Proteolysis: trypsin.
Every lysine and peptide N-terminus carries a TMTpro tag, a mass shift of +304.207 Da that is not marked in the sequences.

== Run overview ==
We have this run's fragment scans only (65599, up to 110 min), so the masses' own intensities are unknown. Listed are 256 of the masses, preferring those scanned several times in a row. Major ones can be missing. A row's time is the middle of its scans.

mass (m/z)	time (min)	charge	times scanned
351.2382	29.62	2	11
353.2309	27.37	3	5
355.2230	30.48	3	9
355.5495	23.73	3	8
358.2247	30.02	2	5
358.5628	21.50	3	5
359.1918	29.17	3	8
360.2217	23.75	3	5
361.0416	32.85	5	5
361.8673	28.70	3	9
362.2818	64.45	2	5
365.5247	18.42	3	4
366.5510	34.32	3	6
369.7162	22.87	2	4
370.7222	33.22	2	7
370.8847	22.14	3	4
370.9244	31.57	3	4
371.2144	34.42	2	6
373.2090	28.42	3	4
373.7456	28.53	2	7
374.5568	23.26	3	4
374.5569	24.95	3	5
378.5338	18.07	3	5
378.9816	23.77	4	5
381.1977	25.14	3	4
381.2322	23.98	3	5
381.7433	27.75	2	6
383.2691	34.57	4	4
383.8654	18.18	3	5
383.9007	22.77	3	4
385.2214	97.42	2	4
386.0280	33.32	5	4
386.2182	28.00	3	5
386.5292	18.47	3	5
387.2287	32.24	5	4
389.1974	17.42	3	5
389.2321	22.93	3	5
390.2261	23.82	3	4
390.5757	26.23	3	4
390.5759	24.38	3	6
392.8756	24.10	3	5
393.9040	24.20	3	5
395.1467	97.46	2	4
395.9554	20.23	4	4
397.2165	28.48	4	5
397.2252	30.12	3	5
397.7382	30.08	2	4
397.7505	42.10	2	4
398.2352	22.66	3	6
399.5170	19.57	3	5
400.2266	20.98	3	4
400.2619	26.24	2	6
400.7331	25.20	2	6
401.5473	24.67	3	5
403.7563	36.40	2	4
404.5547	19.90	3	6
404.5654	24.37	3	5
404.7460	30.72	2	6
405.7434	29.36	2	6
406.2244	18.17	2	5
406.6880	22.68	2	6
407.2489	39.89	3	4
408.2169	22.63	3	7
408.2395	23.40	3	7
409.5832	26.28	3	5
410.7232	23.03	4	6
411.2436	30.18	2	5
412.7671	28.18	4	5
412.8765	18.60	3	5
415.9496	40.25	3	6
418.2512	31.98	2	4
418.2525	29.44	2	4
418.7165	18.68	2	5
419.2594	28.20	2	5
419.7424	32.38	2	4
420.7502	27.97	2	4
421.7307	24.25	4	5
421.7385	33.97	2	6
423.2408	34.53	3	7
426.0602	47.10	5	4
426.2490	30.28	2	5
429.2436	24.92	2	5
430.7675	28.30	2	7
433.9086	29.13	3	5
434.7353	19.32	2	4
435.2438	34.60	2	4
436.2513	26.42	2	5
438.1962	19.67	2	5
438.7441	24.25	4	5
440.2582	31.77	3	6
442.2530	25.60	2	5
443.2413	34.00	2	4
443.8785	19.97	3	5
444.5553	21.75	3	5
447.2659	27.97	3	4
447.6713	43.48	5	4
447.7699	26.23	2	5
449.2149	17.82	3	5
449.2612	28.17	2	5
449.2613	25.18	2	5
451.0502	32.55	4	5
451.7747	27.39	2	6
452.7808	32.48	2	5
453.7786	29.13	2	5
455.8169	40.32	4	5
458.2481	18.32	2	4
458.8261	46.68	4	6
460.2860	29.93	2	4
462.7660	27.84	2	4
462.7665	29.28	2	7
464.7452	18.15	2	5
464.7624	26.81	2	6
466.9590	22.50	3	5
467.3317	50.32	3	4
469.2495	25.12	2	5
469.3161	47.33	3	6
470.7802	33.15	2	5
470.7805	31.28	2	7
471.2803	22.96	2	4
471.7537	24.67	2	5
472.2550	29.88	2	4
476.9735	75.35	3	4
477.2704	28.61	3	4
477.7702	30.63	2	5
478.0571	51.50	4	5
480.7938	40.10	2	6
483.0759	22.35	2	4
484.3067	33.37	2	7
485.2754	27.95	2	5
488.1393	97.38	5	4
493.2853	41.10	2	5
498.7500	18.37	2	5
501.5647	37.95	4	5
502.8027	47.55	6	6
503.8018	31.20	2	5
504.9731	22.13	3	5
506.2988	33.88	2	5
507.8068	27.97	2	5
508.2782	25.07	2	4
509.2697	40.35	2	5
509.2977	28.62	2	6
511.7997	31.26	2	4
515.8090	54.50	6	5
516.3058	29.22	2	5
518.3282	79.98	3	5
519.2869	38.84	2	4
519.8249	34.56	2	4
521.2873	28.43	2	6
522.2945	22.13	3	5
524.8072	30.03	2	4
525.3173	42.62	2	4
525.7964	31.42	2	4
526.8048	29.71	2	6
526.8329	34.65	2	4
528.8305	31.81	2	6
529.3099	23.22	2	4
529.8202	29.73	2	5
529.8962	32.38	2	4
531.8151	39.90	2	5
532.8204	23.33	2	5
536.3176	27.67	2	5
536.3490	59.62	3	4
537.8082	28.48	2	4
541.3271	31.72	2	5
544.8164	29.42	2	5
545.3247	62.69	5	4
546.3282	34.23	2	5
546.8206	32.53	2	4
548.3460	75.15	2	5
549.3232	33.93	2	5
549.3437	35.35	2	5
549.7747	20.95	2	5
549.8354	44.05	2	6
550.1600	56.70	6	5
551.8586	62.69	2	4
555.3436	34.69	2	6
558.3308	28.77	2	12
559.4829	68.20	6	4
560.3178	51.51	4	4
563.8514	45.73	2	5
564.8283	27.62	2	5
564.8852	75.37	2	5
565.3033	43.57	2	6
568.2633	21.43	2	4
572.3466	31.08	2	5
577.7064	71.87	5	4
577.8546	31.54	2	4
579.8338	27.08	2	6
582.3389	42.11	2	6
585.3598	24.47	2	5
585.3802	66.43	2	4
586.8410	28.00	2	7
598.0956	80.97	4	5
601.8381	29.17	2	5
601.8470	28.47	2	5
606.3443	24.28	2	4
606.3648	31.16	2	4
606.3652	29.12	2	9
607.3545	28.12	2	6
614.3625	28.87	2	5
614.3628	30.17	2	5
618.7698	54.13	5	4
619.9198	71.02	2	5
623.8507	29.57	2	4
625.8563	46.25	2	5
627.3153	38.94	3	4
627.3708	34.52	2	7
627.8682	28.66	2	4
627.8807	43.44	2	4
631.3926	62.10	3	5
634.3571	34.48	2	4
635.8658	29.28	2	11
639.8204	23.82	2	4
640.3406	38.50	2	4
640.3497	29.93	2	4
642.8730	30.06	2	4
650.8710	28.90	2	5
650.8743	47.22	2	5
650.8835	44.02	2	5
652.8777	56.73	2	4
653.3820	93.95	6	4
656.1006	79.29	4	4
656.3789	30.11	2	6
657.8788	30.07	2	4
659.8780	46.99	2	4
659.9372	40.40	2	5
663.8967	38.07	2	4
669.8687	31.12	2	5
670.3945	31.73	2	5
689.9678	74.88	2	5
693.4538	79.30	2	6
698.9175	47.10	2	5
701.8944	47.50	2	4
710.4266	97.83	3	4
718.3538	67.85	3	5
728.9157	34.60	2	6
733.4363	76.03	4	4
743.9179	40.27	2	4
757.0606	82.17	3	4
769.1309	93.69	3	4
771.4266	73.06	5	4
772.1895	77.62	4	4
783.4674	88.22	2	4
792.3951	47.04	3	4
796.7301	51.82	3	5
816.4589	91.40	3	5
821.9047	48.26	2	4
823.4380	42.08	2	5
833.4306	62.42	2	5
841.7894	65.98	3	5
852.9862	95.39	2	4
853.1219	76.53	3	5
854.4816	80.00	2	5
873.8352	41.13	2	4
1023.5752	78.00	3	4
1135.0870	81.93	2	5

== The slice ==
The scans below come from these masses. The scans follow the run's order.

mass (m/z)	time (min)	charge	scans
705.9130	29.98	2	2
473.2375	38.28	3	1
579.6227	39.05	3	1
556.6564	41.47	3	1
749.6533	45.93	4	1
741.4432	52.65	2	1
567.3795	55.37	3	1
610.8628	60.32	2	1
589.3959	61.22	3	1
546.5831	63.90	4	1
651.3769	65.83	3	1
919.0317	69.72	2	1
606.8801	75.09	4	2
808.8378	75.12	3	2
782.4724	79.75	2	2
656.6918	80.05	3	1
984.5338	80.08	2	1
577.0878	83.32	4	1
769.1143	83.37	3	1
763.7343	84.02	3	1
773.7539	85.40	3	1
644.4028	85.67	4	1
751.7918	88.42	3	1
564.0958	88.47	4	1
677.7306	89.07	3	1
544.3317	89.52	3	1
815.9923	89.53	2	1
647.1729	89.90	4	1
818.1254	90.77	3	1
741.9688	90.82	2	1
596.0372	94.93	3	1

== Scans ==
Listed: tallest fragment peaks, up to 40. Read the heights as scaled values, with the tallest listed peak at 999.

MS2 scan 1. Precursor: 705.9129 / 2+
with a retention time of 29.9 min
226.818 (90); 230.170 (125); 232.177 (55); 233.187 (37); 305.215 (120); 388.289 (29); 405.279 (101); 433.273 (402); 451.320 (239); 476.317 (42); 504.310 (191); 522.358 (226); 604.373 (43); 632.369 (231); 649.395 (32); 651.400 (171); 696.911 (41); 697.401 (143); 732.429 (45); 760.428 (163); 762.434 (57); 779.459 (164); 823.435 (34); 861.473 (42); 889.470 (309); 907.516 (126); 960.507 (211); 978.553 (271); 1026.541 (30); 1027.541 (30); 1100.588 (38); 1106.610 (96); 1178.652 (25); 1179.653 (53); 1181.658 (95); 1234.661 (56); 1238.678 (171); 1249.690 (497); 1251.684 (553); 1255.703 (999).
Interpretation: QAQQEAK
Assignment confidence: 99%
Identified fragments: 305.215 is cleaved tag | 405.279 is a1 | 433.273 is b1 | 451.320 is y1 | 476.317 is a2 | 504.310 is b2 | 522.358 is y2 | 604.373 is a3 | 632.369 is b3 | 651.400 is y3 | 696.911 is p-18^2 | 697.401 is p-17^2 | 732.429 is a4 | 760.428 is b4 | 762.434 is y4-17 | 779.459 is y4 | 861.473 is a5 | 889.470 is b5 | 907.516 is y5 | 960.507 is b6 | 978.553 is y6

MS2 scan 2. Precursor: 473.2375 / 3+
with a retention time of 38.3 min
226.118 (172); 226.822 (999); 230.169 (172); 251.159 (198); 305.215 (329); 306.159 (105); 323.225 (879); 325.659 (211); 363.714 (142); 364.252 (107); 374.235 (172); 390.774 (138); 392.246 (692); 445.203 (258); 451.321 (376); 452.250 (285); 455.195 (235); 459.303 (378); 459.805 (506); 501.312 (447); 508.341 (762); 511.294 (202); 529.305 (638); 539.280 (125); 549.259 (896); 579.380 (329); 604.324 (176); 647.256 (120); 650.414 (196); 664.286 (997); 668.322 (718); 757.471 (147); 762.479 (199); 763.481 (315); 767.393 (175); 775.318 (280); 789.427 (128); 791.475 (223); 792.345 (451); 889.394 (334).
Interpretation: SHPQN[Deamidated]GWMR
Assignment confidence: 99%
Identified fragments: 305.215 is cleaved tag | 306.159 is y2 | 364.252 is a1 | 392.246 is b1 | 445.203 is y7^2 | 501.312 is a2 | 511.294 is b2-18 | 529.305 is b2 | 549.259 is y4 | 647.256 is y5-17 | 664.286 is y5 | 775.318 is y6-17 | 792.345 is y6 | 889.394 is y7

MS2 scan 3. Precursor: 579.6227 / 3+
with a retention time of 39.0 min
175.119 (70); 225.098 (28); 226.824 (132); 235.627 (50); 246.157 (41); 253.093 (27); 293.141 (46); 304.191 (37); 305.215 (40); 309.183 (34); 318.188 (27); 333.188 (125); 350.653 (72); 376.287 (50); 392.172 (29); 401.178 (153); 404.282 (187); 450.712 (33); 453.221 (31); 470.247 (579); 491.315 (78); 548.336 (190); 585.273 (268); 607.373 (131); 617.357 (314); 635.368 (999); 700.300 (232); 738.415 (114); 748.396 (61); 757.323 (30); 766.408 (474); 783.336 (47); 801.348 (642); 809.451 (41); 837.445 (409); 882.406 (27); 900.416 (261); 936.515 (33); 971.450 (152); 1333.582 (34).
Interpretation: VSGSMAVTDDHSAR
Assignment confidence: 99%
Identified fragments: 175.119 is y1 | 225.098 is internal HS | 235.627 is y4^2 | 246.157 is y2 | 253.093 is internal DH | 293.141 is y5^2 | 305.215 is cleaved tag | 333.188 is y3 | 350.653 is y6^2 | 376.287 is a1 | 392.172 is y7-18^2 | 401.178 is y7^2 | 404.282 is b1 | 450.712 is y8^2 | 453.221 is y4-17 | 470.247 is y4 | 491.315 is b2 | 548.336 is b3 | 585.273 is y5 | 607.373 is a4 | 617.357 is b4-18 | 635.368 is b4 | 700.300 is y6 | 738.415 is a5 | 748.396 is b5-18 | 766.408 is b5 | 783.336 is y7-18 | 801.348 is y7 | 809.451 is a6 | 837.445 is b6 | 882.406 is y8-18 | 900.416 is y8 | 936.515 is b7 | 971.450 is y9 | 1333.582 is y13

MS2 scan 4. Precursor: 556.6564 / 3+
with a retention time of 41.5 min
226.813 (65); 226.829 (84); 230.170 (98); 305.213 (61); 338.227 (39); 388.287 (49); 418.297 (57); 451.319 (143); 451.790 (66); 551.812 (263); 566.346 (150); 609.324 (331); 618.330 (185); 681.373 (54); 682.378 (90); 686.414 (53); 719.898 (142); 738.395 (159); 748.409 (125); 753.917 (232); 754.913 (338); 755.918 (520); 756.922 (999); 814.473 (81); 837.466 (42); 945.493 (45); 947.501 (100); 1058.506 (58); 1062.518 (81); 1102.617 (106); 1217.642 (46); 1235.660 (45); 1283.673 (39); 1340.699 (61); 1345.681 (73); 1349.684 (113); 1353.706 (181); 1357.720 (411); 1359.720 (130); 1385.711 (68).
Interpretation: IREQVGDDK
Assignment confidence: 99%
Identified fragments: 305.213 is cleaved tag | 418.297 is b1 | 451.319 is y1 | 551.812 is b7^2 | 566.346 is y2 | 609.324 is b8^2 | 681.373 is y3 | 686.414 is b3-17 | 738.395 is y4 | 814.473 is b4-17 | 837.466 is y5 | 1102.617 is b7 | 1217.642 is b8

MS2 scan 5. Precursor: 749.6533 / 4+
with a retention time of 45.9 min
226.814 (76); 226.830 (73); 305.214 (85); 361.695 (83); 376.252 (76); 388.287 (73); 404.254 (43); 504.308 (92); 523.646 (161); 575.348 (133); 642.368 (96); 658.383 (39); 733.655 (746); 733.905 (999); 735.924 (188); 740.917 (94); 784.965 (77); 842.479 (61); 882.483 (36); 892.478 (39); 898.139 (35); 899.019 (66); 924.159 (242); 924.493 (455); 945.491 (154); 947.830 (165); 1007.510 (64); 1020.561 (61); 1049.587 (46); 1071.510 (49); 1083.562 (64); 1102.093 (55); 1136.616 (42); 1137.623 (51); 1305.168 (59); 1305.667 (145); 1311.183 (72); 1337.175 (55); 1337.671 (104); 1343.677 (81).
Interpretation: AQAM[Oxidation]AYDQIDKSP[Oxidation]EEKAR
Assignment confidence: 70%
Identified fragments: 305.214 is cleaved tag | 376.252 is b1 | 404.254 is y4^2 | 504.308 is b2 | 523.646 is y8^3 | 575.348 is b3 | 642.368 is y11^3 | 658.383 is b4-64 | 733.655 is p-64^4 | 733.905 is p-64^4 iso1 | 784.965 is y8^2 | 842.479 is y9^2 | 892.478 is b6-64 | 899.019 is y10^2 | 1007.510 is b7-64 | 1020.561 is y12^2 | 1049.587 is y6 | 1071.510 is b7 | 1102.093 is y13^2 | 1136.616 is y7 | 1137.623 is y14^2

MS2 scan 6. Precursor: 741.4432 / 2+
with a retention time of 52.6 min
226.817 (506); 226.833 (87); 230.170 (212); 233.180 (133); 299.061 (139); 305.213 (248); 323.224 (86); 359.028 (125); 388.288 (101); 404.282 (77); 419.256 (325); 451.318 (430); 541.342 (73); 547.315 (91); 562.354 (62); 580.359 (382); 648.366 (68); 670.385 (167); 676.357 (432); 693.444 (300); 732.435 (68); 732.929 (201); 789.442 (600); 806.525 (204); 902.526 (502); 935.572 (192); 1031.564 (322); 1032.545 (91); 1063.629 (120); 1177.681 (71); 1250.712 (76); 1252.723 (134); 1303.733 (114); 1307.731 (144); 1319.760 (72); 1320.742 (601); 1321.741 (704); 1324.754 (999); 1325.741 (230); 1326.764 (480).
Interpretation: NQELIEK
Assignment confidence: 99%
Identified fragments: 305.213 is cleaved tag | 419.256 is b1 | 451.318 is y1 | 547.315 is b2 | 562.354 is y2-18 | 580.359 is y2 | 648.366 is a3 | 676.357 is b3 | 693.444 is y3 | 732.435 is p-18^2 | 732.929 is p-17^2 | 789.442 is b4 | 806.525 is y4 | 902.526 is b5 | 935.572 is y5 | 1031.564 is b6 | 1063.629 is y6

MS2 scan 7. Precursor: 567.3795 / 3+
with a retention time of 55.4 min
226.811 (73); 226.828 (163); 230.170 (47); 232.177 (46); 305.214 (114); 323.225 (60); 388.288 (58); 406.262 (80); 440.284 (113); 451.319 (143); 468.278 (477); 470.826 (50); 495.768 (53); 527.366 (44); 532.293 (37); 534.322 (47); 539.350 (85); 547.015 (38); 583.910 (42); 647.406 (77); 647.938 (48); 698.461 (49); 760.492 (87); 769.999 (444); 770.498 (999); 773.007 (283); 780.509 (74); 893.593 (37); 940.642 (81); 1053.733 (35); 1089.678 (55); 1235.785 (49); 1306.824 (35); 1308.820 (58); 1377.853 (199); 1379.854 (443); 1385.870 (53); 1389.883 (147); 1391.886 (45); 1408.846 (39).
Interpretation: TQLLGKK
Assignment confidence: 90%
Identified fragments: 305.214 is cleaved tag | 406.262 is b1 | 451.319 is y1 | 470.826 is y3^2 | 527.366 is y4^2 | 534.322 is b2 | 583.910 is y5^2 | 647.406 is b3 | 647.938 is y6^2 | 760.492 is b4 | 940.642 is y3 | 1053.733 is y4

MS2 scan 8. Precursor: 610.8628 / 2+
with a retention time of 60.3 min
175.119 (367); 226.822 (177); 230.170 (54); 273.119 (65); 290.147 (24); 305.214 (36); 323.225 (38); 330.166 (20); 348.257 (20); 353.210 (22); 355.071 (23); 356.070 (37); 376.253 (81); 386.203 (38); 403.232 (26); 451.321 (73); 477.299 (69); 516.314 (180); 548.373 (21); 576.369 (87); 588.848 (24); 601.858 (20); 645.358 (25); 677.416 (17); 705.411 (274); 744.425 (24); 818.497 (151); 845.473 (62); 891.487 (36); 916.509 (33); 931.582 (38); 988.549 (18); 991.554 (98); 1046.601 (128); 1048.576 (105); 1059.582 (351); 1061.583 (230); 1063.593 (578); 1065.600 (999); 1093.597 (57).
Interpretation: ATVELLN[Deamidated]R
Assignment confidence: 99%
Identified fragments: 175.119 is y1 | 273.119 is y2-17 | 290.147 is y2 | 305.214 is cleaved tag | 330.166 is internal TVE | 348.257 is a1 | 376.253 is b1 | 386.203 is y3-17 | 403.232 is y3 | 477.299 is b2 | 516.314 is y4 | 548.373 is a3 | 576.369 is b3 | 601.858 is p-18^2 | 645.358 is y5 | 677.416 is a4 | 705.411 is b4 | 744.425 is y6 | 818.497 is b5 | 845.473 is y7 | 931.582 is b6 | 1046.601 is b7

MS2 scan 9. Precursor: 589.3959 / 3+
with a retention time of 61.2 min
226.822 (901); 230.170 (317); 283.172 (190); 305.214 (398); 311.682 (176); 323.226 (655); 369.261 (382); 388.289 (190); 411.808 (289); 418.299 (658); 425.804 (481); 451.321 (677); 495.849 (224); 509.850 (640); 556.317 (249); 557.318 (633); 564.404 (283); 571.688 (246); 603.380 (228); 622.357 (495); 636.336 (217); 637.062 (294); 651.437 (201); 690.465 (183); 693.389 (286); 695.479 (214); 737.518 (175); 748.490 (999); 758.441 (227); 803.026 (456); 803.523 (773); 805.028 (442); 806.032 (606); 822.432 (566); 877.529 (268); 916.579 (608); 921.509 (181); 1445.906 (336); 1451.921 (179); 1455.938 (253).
Interpretation: KLPAPSLK
Assignment confidence: 99%
Identified fragments: 305.214 is cleaved tag | 369.261 is b1^2 | 425.804 is b2^2 | 451.321 is y1 | 509.850 is b4^2 | 564.404 is y2 | 651.437 is y3 | 737.518 is b1 | 748.490 is y4 | 916.579 is y6

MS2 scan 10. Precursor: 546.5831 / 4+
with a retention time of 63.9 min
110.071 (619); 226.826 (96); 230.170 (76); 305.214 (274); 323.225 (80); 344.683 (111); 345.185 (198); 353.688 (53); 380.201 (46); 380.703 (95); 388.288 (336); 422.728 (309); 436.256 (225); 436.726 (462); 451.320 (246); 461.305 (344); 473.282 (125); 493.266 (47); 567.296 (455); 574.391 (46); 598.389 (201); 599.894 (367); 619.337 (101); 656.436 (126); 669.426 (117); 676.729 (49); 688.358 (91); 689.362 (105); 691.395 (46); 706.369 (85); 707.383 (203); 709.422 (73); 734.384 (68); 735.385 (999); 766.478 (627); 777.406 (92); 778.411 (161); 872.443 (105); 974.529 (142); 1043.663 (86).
Interpretation: MMPAHIKPAFK
Assignment confidence: 99%
Identified fragments: 110.071 is imm. H | 305.214 is cleaved tag | 436.256 is b1 | 436.726 is b5^2 | 451.320 is y1 | 473.282 is b7^3 | 493.266 is b6^2 | 567.296 is b2 | 598.389 is y2 | 599.894 is y5^2 | 656.436 is y6^2 | 669.426 is y3 | 709.422 is b7^2 | 735.385 is b4 | 766.478 is y4 | 872.443 is b5

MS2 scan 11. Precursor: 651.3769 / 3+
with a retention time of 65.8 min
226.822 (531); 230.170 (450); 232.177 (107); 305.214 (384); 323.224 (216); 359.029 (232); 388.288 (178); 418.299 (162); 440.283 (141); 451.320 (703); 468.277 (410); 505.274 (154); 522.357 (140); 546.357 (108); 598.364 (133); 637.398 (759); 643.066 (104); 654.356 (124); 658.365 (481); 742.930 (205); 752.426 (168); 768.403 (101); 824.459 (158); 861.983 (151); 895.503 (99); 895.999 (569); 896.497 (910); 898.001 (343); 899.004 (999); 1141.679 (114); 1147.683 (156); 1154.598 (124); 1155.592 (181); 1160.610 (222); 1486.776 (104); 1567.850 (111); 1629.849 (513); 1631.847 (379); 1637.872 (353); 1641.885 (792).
Interpretation: YWNKDWK
Assignment confidence: 99%
Identified fragments: 305.214 is cleaved tag | 440.283 is a1 | 451.320 is y1 | 468.277 is b1 | 637.398 is y2 | 654.356 is b2 | 658.365 is b5^2 | 742.930 is y6^2 | 752.426 is y3 | 768.403 is b3

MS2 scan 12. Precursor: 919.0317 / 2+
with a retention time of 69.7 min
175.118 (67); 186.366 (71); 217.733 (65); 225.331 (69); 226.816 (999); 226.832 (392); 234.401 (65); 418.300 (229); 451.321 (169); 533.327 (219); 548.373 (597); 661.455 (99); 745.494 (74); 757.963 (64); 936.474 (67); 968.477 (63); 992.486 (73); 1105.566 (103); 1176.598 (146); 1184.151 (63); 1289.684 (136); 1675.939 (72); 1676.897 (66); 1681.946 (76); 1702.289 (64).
Interpretation: IN[Deamidated]SNEELALPK
Assignment confidence: 98%
Identified fragments: 418.300 is b1 | 451.321 is y1 | 533.327 is b2 | 548.373 is y2 | 661.455 is y3 | 992.486 is b6 | 1105.566 is b7 | 1176.598 is b8 | 1289.684 is b9

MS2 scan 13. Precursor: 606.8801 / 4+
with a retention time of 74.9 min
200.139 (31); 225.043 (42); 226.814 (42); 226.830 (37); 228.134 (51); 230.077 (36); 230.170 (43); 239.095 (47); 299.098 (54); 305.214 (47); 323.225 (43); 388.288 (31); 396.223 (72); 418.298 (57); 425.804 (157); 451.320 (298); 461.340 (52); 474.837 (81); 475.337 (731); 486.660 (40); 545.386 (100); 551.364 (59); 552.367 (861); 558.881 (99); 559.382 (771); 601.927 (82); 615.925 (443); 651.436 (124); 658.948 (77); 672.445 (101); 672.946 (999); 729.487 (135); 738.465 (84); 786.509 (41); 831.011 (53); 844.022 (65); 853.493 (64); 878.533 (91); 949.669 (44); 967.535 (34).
Interpretation: LKVPAININDSVTK
Assignment confidence: 99%
Identified fragments: 200.139 is internal IN-28 | 228.134 is internal IN | 230.077 is internal ND | 305.214 is cleaved tag | 396.223 is internal PAIN | 418.298 is b1 | 425.804 is b2^2 | 451.320 is y1 | 475.337 is b3^2 | 552.367 is y2 | 559.382 is b5^2 | 615.925 is b6^2 | 651.436 is y3 | 672.946 is b7^2 | 729.487 is b8^2 | 738.465 is y4 | 786.509 is b9^2 | 844.022 is b10^2 | 853.493 is y5 | 878.533 is b11-18^2 | 949.669 is b3 | 967.535 is y6

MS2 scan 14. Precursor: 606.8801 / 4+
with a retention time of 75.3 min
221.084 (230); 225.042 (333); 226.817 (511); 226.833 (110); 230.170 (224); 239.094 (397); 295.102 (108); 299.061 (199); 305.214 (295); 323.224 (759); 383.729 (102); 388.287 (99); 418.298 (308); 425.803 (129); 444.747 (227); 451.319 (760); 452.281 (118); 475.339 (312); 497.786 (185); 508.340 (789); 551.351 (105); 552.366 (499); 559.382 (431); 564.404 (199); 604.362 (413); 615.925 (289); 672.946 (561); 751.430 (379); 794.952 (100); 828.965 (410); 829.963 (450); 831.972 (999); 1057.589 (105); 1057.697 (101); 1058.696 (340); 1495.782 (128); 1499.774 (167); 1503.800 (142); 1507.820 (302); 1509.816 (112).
Same precursor as scan 13 and at about the same time. Shared peaks include scan 13's b1, b2^2, b3^2, b5^2, b6^2, b7^2, y1 and y2.
Interpretation: LKVPAININDSVTK
Assignment confidence: 99%
Identified fragments: 305.214 is cleaved tag | 418.298 is b1 | 425.803 is b2^2 | 451.319 is y1 | 475.339 is b3^2 | 552.366 is y2 | 559.382 is b5^2 | 615.925 is b6^2 | 672.946 is b7^2

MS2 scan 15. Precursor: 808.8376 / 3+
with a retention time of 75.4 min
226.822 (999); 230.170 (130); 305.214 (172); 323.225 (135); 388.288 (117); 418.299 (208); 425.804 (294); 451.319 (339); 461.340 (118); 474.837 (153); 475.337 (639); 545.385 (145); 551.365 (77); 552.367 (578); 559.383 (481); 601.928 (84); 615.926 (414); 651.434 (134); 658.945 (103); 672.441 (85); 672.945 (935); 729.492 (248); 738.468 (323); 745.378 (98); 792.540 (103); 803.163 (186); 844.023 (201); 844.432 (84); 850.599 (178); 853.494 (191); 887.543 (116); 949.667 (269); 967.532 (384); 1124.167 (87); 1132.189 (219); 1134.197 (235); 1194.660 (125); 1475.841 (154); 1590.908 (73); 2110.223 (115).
Same neutral mass as scan 13, at another charge and at about the same time. The peaks in common include scan 13's b8^2, b10^2, y1, y2, y3, y4, y5 and y6.
Interpretation: LKVPAININDSVTK
Assignment confidence: 99%
Identified fragments: 305.214 is cleaved tag | 418.299 is b1 | 425.804 is b2^2 | 451.319 is y1 | 475.337 is b3^2 | 552.367 is y2 | 559.383 is b5^2 | 615.926 is b6^2 | 651.434 is y3 | 672.945 is b7^2 | 729.492 is b8^2 | 738.468 is y4 | 803.163 is p-17^3 | 844.023 is b10^2 | 850.599 is b2 | 853.494 is y5 | 887.543 is b11^2 | 949.667 is b3 | 967.532 is y6 | 1194.660 is y8 | 1475.841 is y11

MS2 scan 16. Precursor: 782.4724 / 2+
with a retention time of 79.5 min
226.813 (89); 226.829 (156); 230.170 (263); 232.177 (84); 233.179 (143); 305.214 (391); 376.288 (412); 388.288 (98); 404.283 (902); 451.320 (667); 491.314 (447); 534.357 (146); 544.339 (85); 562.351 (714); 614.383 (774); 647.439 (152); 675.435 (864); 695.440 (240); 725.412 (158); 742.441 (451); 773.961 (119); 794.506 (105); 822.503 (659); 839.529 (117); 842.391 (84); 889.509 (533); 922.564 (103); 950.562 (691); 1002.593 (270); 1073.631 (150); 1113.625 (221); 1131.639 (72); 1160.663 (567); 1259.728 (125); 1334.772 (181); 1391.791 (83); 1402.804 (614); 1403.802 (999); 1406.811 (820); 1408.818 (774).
Interpretation: VSALFQYK
Assignment confidence: 99%
Identified fragments: 305.214 is cleaved tag | 376.288 is a1 | 404.283 is b1 | 451.320 is y1 | 491.314 is b2 | 534.357 is a3 | 544.339 is b3-18 | 562.351 is b3 | 614.383 is y2 | 647.439 is a4 | 675.435 is b4 | 725.412 is y3-17 | 742.441 is y3 | 773.961 is p-17^2 | 794.506 is a5 | 822.503 is b5 | 889.509 is y4 | 922.564 is a6 | 950.562 is b6 | 1002.593 is y5 | 1073.631 is y6 | 1113.625 is b7 | 1160.663 is y7

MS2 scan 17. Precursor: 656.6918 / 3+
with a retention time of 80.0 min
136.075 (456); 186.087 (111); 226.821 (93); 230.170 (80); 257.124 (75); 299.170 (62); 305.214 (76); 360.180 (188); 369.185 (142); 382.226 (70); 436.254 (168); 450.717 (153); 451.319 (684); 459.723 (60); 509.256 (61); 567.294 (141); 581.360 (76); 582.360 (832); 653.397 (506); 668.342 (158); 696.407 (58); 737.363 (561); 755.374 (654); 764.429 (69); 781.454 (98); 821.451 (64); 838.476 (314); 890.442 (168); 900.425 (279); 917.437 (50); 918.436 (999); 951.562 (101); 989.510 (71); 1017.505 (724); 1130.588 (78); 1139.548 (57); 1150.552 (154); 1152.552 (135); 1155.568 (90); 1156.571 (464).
Interpretation: MMTSYVIGQAMK
Assignment confidence: 99%
Identified fragments: 136.075 is imm. Y | 186.087 is internal GQ | 257.124 is internal GQA | 299.170 is internal IGQ | 305.214 is cleaved tag | 436.254 is b1 | 451.319 is y1 | 567.294 is b2 | 582.360 is y2 | 653.397 is y3 | 668.342 is b3 | 737.363 is b4-18 | 755.374 is b4 | 764.429 is y4-17 | 781.454 is y4 | 821.451 is y5-17 | 838.476 is y5 | 890.442 is a5 | 900.425 is b5-18 | 918.436 is b5 | 951.562 is y6 | 989.510 is a6 | 1017.505 is b6 | 1130.588 is b7

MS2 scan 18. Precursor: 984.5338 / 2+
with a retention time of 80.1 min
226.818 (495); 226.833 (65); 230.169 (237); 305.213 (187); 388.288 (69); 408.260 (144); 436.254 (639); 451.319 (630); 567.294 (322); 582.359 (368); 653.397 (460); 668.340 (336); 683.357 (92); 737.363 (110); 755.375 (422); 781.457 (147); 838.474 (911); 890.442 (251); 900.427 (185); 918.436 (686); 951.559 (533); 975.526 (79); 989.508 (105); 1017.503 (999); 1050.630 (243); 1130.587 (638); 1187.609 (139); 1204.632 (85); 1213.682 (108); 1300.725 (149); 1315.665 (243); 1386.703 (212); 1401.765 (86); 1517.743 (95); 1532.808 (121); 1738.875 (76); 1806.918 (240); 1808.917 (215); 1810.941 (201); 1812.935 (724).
The same neutral mass as scan 17, at another charge and at about the same time. The peaks in common include scan 17's b6, b7, y1, y2, y3, y4, y5 and y6.
Interpretation: MMTSYVIGQAMK
Assignment confidence: 99%
Identified fragments: 305.213 is cleaved tag | 408.260 is a1 | 436.254 is b1 | 451.319 is y1 | 567.294 is b2 | 582.359 is y2 | 653.397 is y3 | 668.340 is b3 | 737.363 is b4-18 | 755.375 is b4 | 781.457 is y4 | 838.474 is y5 | 890.442 is a5 | 900.427 is b5-18 | 918.436 is b5 | 951.559 is y6 | 975.526 is p-18^2 | 989.508 is a6 | 1017.503 is b6 | 1050.630 is y7 | 1130.587 is b7 | 1187.609 is b8 | 1213.682 is y8 | 1300.725 is y9 | 1315.665 is b9 | 1386.703 is b10 | 1401.765 is y10 | 1517.743 is b11 | 1532.808 is y11

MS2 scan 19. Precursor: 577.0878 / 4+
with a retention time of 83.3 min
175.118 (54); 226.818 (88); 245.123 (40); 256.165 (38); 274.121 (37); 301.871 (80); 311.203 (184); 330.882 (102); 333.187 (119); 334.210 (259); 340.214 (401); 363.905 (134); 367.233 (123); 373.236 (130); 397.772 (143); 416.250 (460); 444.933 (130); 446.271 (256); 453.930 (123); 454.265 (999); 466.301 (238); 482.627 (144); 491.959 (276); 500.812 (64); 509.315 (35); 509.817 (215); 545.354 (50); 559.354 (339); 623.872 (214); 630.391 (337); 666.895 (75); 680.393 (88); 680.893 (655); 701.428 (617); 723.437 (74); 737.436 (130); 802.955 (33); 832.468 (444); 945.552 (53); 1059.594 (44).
Interpretation: GKHSVENIMAAILASR
Assignment confidence: 50%
Lower-ranked matches: GKHSVENLMAAILASR (50%)
I/L variants: identical fragment masses.
Identified fragments, assuming the first: 175.118 is y1 | 245.123 is y2-17 | 256.165 is internal AAI | 274.121 is internal MAA | 311.203 is b3^3 | 333.187 is y3 | 340.214 is b4^3 | 373.236 is b5^3 | 397.772 is b2^2 | 416.250 is b6^3 | 446.271 is y4 | 454.265 is b7^3 | 466.301 is b3^2 | 491.959 is b8^3 | 500.812 is b4-18^2 | 509.817 is b4^2 | 559.354 is y5 | 623.872 is b6^2 | 630.391 is y6 | 680.893 is b7^2 | 701.428 is y7 | 737.436 is b8^2 | 802.955 is b9^2 | 832.468 is y8 | 945.552 is y9 | 1059.594 is y10

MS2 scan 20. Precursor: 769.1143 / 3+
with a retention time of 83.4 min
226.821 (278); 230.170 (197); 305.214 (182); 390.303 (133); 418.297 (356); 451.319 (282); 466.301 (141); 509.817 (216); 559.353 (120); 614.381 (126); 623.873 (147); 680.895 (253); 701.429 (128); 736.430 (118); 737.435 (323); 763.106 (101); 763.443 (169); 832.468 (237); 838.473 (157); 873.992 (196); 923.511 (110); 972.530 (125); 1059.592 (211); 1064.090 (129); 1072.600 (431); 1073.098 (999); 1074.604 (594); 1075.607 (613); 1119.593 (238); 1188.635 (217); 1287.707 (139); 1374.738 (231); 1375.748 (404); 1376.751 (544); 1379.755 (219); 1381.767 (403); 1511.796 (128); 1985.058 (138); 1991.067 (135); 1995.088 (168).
Interpretation: GKHSVENIMAAILASR
Assignment confidence: 50%
Lower-ranked matches: GKHSVENLMAAILASR (50%)
I/L variants: identical fragment masses.
Identified fragments, assuming the first: 305.214 is cleaved tag | 466.301 is b3^2 | 509.817 is b4^2 | 559.353 is y5 | 623.873 is b6^2 | 680.895 is b7^2 | 701.429 is y7 | 737.435 is b8^2 | 763.106 is p-18^3 | 763.443 is p-17^3 | 832.468 is y8 | 838.473 is b10^2 | 873.992 is b11^2 | 1059.592 is y10 | 1188.635 is y11 | 1287.707 is y12 | 1374.738 is y13 | 1511.796 is y14

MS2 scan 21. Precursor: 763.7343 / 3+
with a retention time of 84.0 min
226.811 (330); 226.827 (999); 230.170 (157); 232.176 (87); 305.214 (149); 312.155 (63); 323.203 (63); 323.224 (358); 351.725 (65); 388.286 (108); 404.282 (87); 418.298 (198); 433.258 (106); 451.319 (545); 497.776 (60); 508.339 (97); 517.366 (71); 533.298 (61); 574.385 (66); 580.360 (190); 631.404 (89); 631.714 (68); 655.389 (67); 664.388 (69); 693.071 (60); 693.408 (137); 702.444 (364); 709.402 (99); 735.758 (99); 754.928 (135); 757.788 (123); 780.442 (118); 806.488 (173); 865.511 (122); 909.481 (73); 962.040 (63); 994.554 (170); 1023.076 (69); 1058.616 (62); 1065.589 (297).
Interpretation: IVNAYEAWEEAEQ[Deamidated]K
Assignment confidence: 99%
Identified fragments: 305.214 is cleaved tag | 418.298 is b1 | 451.319 is y1 | 517.366 is b2 | 580.360 is y2 | 631.404 is b3 | 702.444 is b4 | 709.402 is y3 | 780.442 is y4 | 865.511 is b5 | 909.481 is y5 | 994.554 is b6 | 1065.589 is b7

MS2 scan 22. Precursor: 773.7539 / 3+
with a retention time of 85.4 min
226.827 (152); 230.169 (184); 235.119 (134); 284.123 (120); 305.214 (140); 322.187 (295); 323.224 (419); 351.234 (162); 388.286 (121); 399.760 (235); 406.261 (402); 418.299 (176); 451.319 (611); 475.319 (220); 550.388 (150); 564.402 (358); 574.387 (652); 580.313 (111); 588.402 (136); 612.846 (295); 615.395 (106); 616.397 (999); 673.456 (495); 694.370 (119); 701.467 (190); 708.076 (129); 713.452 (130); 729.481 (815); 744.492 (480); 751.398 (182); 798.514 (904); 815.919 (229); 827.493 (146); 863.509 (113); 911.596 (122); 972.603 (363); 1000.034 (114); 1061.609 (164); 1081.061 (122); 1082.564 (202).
Interpretation: EFIQVAEEAEKDFR
Assignment confidence: 60%
Identified fragments: 305.214 is cleaved tag | 322.187 is y2 | 406.261 is a1 | 580.313 is y12^3
Apparently also in the isolation window: TPLIISGPAESSTDKYYAVNQIIPHLK, 5+, precursor 774.45. Ions: 451.319 is y1 | 564.402 is y2 | 616.397 is b3 | 701.467 is y3 | 729.481 is b4 | 798.514 is y4 | 911.596 is y5

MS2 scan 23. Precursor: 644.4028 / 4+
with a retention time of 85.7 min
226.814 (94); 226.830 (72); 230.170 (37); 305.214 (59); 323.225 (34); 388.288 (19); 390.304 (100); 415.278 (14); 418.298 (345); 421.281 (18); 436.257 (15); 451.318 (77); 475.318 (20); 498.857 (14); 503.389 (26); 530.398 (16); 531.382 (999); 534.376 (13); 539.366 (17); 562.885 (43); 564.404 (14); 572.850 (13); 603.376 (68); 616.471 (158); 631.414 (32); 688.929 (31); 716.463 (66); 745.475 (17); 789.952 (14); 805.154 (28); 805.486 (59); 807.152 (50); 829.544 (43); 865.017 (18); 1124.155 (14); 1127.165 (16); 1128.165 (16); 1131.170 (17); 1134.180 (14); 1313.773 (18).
Interpretation: LGQLLQQLDHGALKK
Assignment confidence: 98%
Identified fragments: 305.214 is cleaved tag | 390.304 is a1 | 418.298 is b1 | 421.281 is y6^3 | 451.318 is y1 | 475.318 is b2 | 498.857 is y3^2 | 534.376 is y4^2 | 562.885 is y5^2 | 603.376 is b3 | 631.414 is y6^2 | 688.929 is y7^2 | 716.463 is b4 | 745.475 is y8^2 | 789.952 is b12^2 | 829.544 is b5 | 865.017 is y10-17^2 | 1313.773 is b9

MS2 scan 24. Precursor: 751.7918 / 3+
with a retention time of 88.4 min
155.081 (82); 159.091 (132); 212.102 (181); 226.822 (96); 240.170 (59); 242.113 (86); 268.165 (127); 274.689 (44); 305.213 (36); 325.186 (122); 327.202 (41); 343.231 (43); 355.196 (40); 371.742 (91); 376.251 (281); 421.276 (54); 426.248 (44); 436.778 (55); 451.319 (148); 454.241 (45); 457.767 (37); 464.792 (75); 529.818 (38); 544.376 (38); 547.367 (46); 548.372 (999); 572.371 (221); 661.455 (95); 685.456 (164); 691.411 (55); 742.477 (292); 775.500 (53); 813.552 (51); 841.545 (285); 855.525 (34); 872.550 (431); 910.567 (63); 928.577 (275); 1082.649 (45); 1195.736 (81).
Interpretation: APVLGVSPGLWPNLPK
Assignment confidence: 99%
Identified fragments: 155.081 is internal PG | 159.091 is imm. W | 212.102 is internal PN | 242.113 is internal SPG | 268.165 is internal PGL | 274.689 is y2^2 | 305.213 is cleaved tag | 325.186 is internal PNL | 355.196 is internal SPGL | 376.251 is b1 | 436.778 is y5^2 | 451.319 is y1 | 454.241 is internal PGLW | 529.818 is y6^2 | 544.376 is a3 | 548.372 is y2 | 572.371 is b3 | 661.455 is y3 | 685.456 is b4 | 742.477 is b5 | 775.500 is y4 | 813.552 is a6 | 841.545 is b6 | 855.525 is y5-17 | 872.550 is y5 | 910.567 is b7-18 | 928.577 is b7 | 1082.649 is b9 | 1195.736 is b10

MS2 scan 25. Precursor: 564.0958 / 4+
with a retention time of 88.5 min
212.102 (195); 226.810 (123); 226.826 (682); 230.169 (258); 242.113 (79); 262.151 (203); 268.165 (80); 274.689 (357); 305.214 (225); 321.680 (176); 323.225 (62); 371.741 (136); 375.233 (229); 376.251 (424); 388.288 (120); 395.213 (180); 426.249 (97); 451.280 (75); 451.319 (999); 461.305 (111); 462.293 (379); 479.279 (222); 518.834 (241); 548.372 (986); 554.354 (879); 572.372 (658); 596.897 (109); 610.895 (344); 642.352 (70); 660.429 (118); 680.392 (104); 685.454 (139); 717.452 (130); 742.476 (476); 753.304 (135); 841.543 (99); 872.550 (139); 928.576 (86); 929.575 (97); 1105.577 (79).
Same neutral mass as scan 24, at another charge and at about the same time. The peaks in common include that scan's b4, b5, b6, b7, y1, y2, y2^2 and y5.
Interpretation: APVLGVSPGLWPNLPK
Assignment confidence: 99%
Identified fragments: 212.102 is internal PN | 242.113 is internal SPG | 268.165 is internal PGL | 274.689 is y2^2 | 305.214 is cleaved tag | 376.251 is b1 | 451.319 is y1 | 548.372 is y2 | 572.372 is b3 | 685.454 is b4 | 742.476 is b5 | 841.543 is b6 | 872.550 is y5 | 928.576 is b7 | 929.575 is b7 iso1

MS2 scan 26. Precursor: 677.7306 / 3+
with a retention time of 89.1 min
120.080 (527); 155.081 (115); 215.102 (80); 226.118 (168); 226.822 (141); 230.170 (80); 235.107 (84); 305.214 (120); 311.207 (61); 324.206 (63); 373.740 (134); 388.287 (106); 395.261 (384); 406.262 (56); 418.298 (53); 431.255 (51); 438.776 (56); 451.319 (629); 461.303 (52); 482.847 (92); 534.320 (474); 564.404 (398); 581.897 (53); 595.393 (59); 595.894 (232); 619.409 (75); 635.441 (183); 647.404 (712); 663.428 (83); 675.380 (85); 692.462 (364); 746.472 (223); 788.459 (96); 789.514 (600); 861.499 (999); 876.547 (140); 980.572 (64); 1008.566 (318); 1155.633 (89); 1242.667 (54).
Interpretation: TGAIVDFFSPGALK
Assignment confidence: 99%
Identified fragments: 120.080 is imm. F | 155.081 is internal PG | 215.102 is internal VD | 226.118 is internal PGA | 235.107 is internal FS | 305.214 is cleaved tag | 395.261 is y5^2 | 406.262 is b1 | 438.776 is y6^2 | 451.319 is y1 | 534.320 is b3 | 564.404 is y2 | 619.409 is a4 | 635.441 is y3 | 647.404 is b4 | 692.462 is y4 | 746.472 is b5 | 789.514 is y5 | 861.499 is b6 | 876.547 is y6 | 980.572 is a7 | 1008.566 is b7 | 1155.633 is b8 | 1242.667 is b9

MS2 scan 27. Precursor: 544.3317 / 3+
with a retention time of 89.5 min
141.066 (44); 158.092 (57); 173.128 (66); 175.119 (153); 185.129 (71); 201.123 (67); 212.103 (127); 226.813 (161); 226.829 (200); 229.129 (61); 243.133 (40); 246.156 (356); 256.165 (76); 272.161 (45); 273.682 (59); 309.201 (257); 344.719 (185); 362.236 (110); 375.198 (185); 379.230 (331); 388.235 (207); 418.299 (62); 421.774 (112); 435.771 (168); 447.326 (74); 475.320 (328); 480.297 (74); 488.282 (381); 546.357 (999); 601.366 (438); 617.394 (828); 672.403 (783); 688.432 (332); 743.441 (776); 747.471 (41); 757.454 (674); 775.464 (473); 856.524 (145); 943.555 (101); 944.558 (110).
Interpretation: GIAAASLAAILEAR
Assignment confidence: 99%
Identified fragments: 158.092 is y1-17 | 173.128 is internal SL-28 | 175.119 is y1 | 185.129 is internal IA | 201.123 is internal SL | 229.129 is y2-17 | 243.133 is internal LE | 246.156 is y2 | 256.165 is internal IAA | 272.161 is internal ASL | 362.236 is b1 | 375.198 is y3 | 447.326 is a2 | 475.320 is b2 | 488.282 is y4 | 546.357 is b3 | 601.366 is y5 | 617.394 is b4 | 672.403 is y6 | 688.432 is b5 | 743.441 is y7 | 747.471 is a6 | 757.454 is b6-18 | 775.464 is b6 | 856.524 is y8 | 943.555 is y9 | 944.558 is y9 iso1

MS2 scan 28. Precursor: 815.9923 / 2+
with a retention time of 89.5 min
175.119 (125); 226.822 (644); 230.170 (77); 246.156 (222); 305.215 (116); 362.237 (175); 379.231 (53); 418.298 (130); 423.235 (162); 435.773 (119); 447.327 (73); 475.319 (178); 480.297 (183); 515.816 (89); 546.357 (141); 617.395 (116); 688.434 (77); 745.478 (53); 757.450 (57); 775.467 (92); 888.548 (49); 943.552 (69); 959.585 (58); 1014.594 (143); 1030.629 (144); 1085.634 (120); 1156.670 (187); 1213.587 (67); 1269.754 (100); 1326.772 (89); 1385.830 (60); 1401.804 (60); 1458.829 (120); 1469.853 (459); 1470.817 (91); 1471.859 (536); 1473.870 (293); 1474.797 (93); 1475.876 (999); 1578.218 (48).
Same neutral mass as scan 27, in a different charge state and at about the same time. Recurring here: that scan's b2, b3, b4, b5, b6, y1, y2 and y9.
Interpretation: GIAAASLAAILEAR
Assignment confidence: 99%
Identified fragments: 175.119 is y1 | 246.156 is y2 | 305.215 is cleaved tag | 362.237 is b1 | 447.327 is a2 | 475.319 is b2 | 546.357 is b3 | 617.395 is b4 | 688.434 is b5 | 757.450 is b6-18 | 775.467 is b6 | 888.548 is b7 | 943.552 is y9 | 959.585 is b8 | 1014.594 is y10 | 1030.629 is b9 | 1085.634 is y11 | 1156.670 is y12 | 1269.754 is y13 | 1385.830 is b12

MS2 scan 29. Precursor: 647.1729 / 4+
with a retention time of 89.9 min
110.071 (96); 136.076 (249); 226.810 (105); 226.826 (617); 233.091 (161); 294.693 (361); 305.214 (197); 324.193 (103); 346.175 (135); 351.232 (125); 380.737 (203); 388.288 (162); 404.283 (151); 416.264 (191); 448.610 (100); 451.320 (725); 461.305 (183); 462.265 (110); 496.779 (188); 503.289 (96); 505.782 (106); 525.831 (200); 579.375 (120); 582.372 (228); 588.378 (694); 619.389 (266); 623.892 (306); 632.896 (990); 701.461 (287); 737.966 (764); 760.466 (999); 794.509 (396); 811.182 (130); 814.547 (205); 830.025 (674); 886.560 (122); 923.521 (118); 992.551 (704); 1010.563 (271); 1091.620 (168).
Interpretation: KQANLTPLLAILLHK
Assignment confidence: 99%
Identified fragments: 110.071 is imm. H | 294.693 is y2^2 | 305.214 is cleaved tag | 351.232 is y3^2 | 451.320 is y1 | 525.831 is b4^2 | 582.372 is b5^2 | 588.378 is y2 | 623.892 is b6-18^2 | 632.896 is b6^2 | 701.461 is y3 | 737.966 is b8^2 | 794.509 is b9^2 | 814.547 is y4 | 830.025 is b10^2 | 886.560 is b11^2

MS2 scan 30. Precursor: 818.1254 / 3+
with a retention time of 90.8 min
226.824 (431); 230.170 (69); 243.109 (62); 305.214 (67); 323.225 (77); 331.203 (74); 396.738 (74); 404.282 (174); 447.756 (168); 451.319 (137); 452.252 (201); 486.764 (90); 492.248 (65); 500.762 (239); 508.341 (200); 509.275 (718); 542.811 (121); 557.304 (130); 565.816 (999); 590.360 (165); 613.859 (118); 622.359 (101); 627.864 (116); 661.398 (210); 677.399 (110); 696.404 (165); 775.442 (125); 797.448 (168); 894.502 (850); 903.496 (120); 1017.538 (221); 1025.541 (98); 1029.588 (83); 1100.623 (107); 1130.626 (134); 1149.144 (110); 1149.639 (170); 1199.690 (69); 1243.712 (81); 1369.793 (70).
Interpretation: VWANQNLLALMPTGMGK
Assignment confidence: 99%
Identified fragments: 243.109 is internal NQ | 305.214 is cleaved tag | 404.282 is b1 | 447.756 is y6^2 | 451.319 is y1 | 508.341 is y2 | 590.360 is b2 | 622.359 is y3-17 | 661.398 is b3 | 696.404 is y4 | 775.442 is b4 | 797.448 is y5 | 894.502 is y6 | 903.496 is b5 | 1017.538 is b6 | 1025.541 is y7 | 1130.626 is b7 | 1243.712 is b8

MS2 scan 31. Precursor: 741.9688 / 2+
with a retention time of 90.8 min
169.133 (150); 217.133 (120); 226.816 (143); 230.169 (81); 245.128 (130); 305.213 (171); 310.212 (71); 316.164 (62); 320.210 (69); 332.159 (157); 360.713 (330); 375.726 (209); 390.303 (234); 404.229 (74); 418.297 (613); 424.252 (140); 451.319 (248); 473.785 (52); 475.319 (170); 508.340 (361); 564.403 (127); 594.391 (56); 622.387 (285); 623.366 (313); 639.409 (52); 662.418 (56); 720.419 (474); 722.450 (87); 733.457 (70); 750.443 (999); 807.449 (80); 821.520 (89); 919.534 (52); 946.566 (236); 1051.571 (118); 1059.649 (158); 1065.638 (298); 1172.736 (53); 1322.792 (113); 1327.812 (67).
Interpretation: LPFAWLK
Assignment confidence: 98%
Identified fragments: 305.213 is cleaved tag | 316.164 is internal PFA | 390.303 is a1 | 418.297 is b1 | 451.319 is y1 | 564.403 is y2 | 662.418 is b3 | 733.457 is b4 | 821.520 is y4 | 919.534 is b5 | 1065.638 is y6
Apparently also in the isolation window: LGFQPVLLPFSPNGK, 3+, precursor 741.44. Ions: 475.319 is b2 | 508.340 is y2 | 622.387 is b3 | 750.443 is b4 | 946.566 is b6 | 1059.649 is b7 | 1172.736 is b8

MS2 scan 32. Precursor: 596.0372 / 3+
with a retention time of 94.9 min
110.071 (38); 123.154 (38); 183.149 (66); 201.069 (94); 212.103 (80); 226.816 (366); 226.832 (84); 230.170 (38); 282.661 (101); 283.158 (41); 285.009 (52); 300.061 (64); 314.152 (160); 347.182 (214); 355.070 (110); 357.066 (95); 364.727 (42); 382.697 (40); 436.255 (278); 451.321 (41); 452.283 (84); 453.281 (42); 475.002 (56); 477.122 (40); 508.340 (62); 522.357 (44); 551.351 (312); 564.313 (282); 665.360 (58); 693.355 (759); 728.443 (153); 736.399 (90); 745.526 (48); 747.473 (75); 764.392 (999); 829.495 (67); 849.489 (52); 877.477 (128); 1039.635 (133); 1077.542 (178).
Interpretation: FVPVPLTPLMVIR
Assignment confidence: 80%
Identified fragments: 364.727 is y6^2 | 452.283 is b1 | 551.351 is b2 | 728.443 is y6 | 747.473 is b4 | 829.495 is y7 | 1039.635 is y9

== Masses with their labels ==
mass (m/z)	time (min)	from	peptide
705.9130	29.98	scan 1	QAQQEAK
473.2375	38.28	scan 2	SHPQN[Deamidated]GWMR
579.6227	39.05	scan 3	VSGSMAVTDDHSAR
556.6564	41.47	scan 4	IREQVGDDK
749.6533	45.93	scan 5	AQAM[Oxidation]AYDQIDKSP[Oxidation]EEKAR (uncertain)
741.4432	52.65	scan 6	NQELIEK
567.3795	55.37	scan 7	TQLLGKK
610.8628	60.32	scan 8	ATVELLN[Deamidated]R
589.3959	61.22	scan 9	KLPAPSLK
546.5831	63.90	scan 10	MMPAHIKPAFK
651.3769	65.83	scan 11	YWNKDWK
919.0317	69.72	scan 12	IN[Deamidated]SNEELALPK
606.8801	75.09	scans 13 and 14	LKVPAININDSVTK
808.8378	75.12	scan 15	LKVPAININDSVTK
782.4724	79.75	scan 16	VSALFQYK
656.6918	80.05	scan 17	MMTSYVIGQAMK
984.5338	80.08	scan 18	MMTSYVIGQAMK
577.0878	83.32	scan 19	GKHSVENIMAAILASR (I or L uncertain)
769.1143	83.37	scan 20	GKHSVENIMAAILASR (I or L uncertain)
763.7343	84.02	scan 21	IVNAYEAWEEAEQ[Deamidated]K
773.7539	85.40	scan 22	EFIQVAEEAEKDFR (uncertain)
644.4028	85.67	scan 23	LGQLLQQLDHGALKK
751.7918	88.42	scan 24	APVLGVSPGLWPNLPK
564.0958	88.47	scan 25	APVLGVSPGLWPNLPK
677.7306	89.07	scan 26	TGAIVDFFSPGALK
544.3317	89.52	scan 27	GIAAASLAAILEAR
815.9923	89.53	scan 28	GIAAASLAAILEAR
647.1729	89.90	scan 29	KQANLTPLLAILLHK
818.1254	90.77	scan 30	VWANQNLLALMPTGMGK
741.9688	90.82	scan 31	LPFAWLK
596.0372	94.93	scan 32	FVPVPLTPLMVIR (uncertain)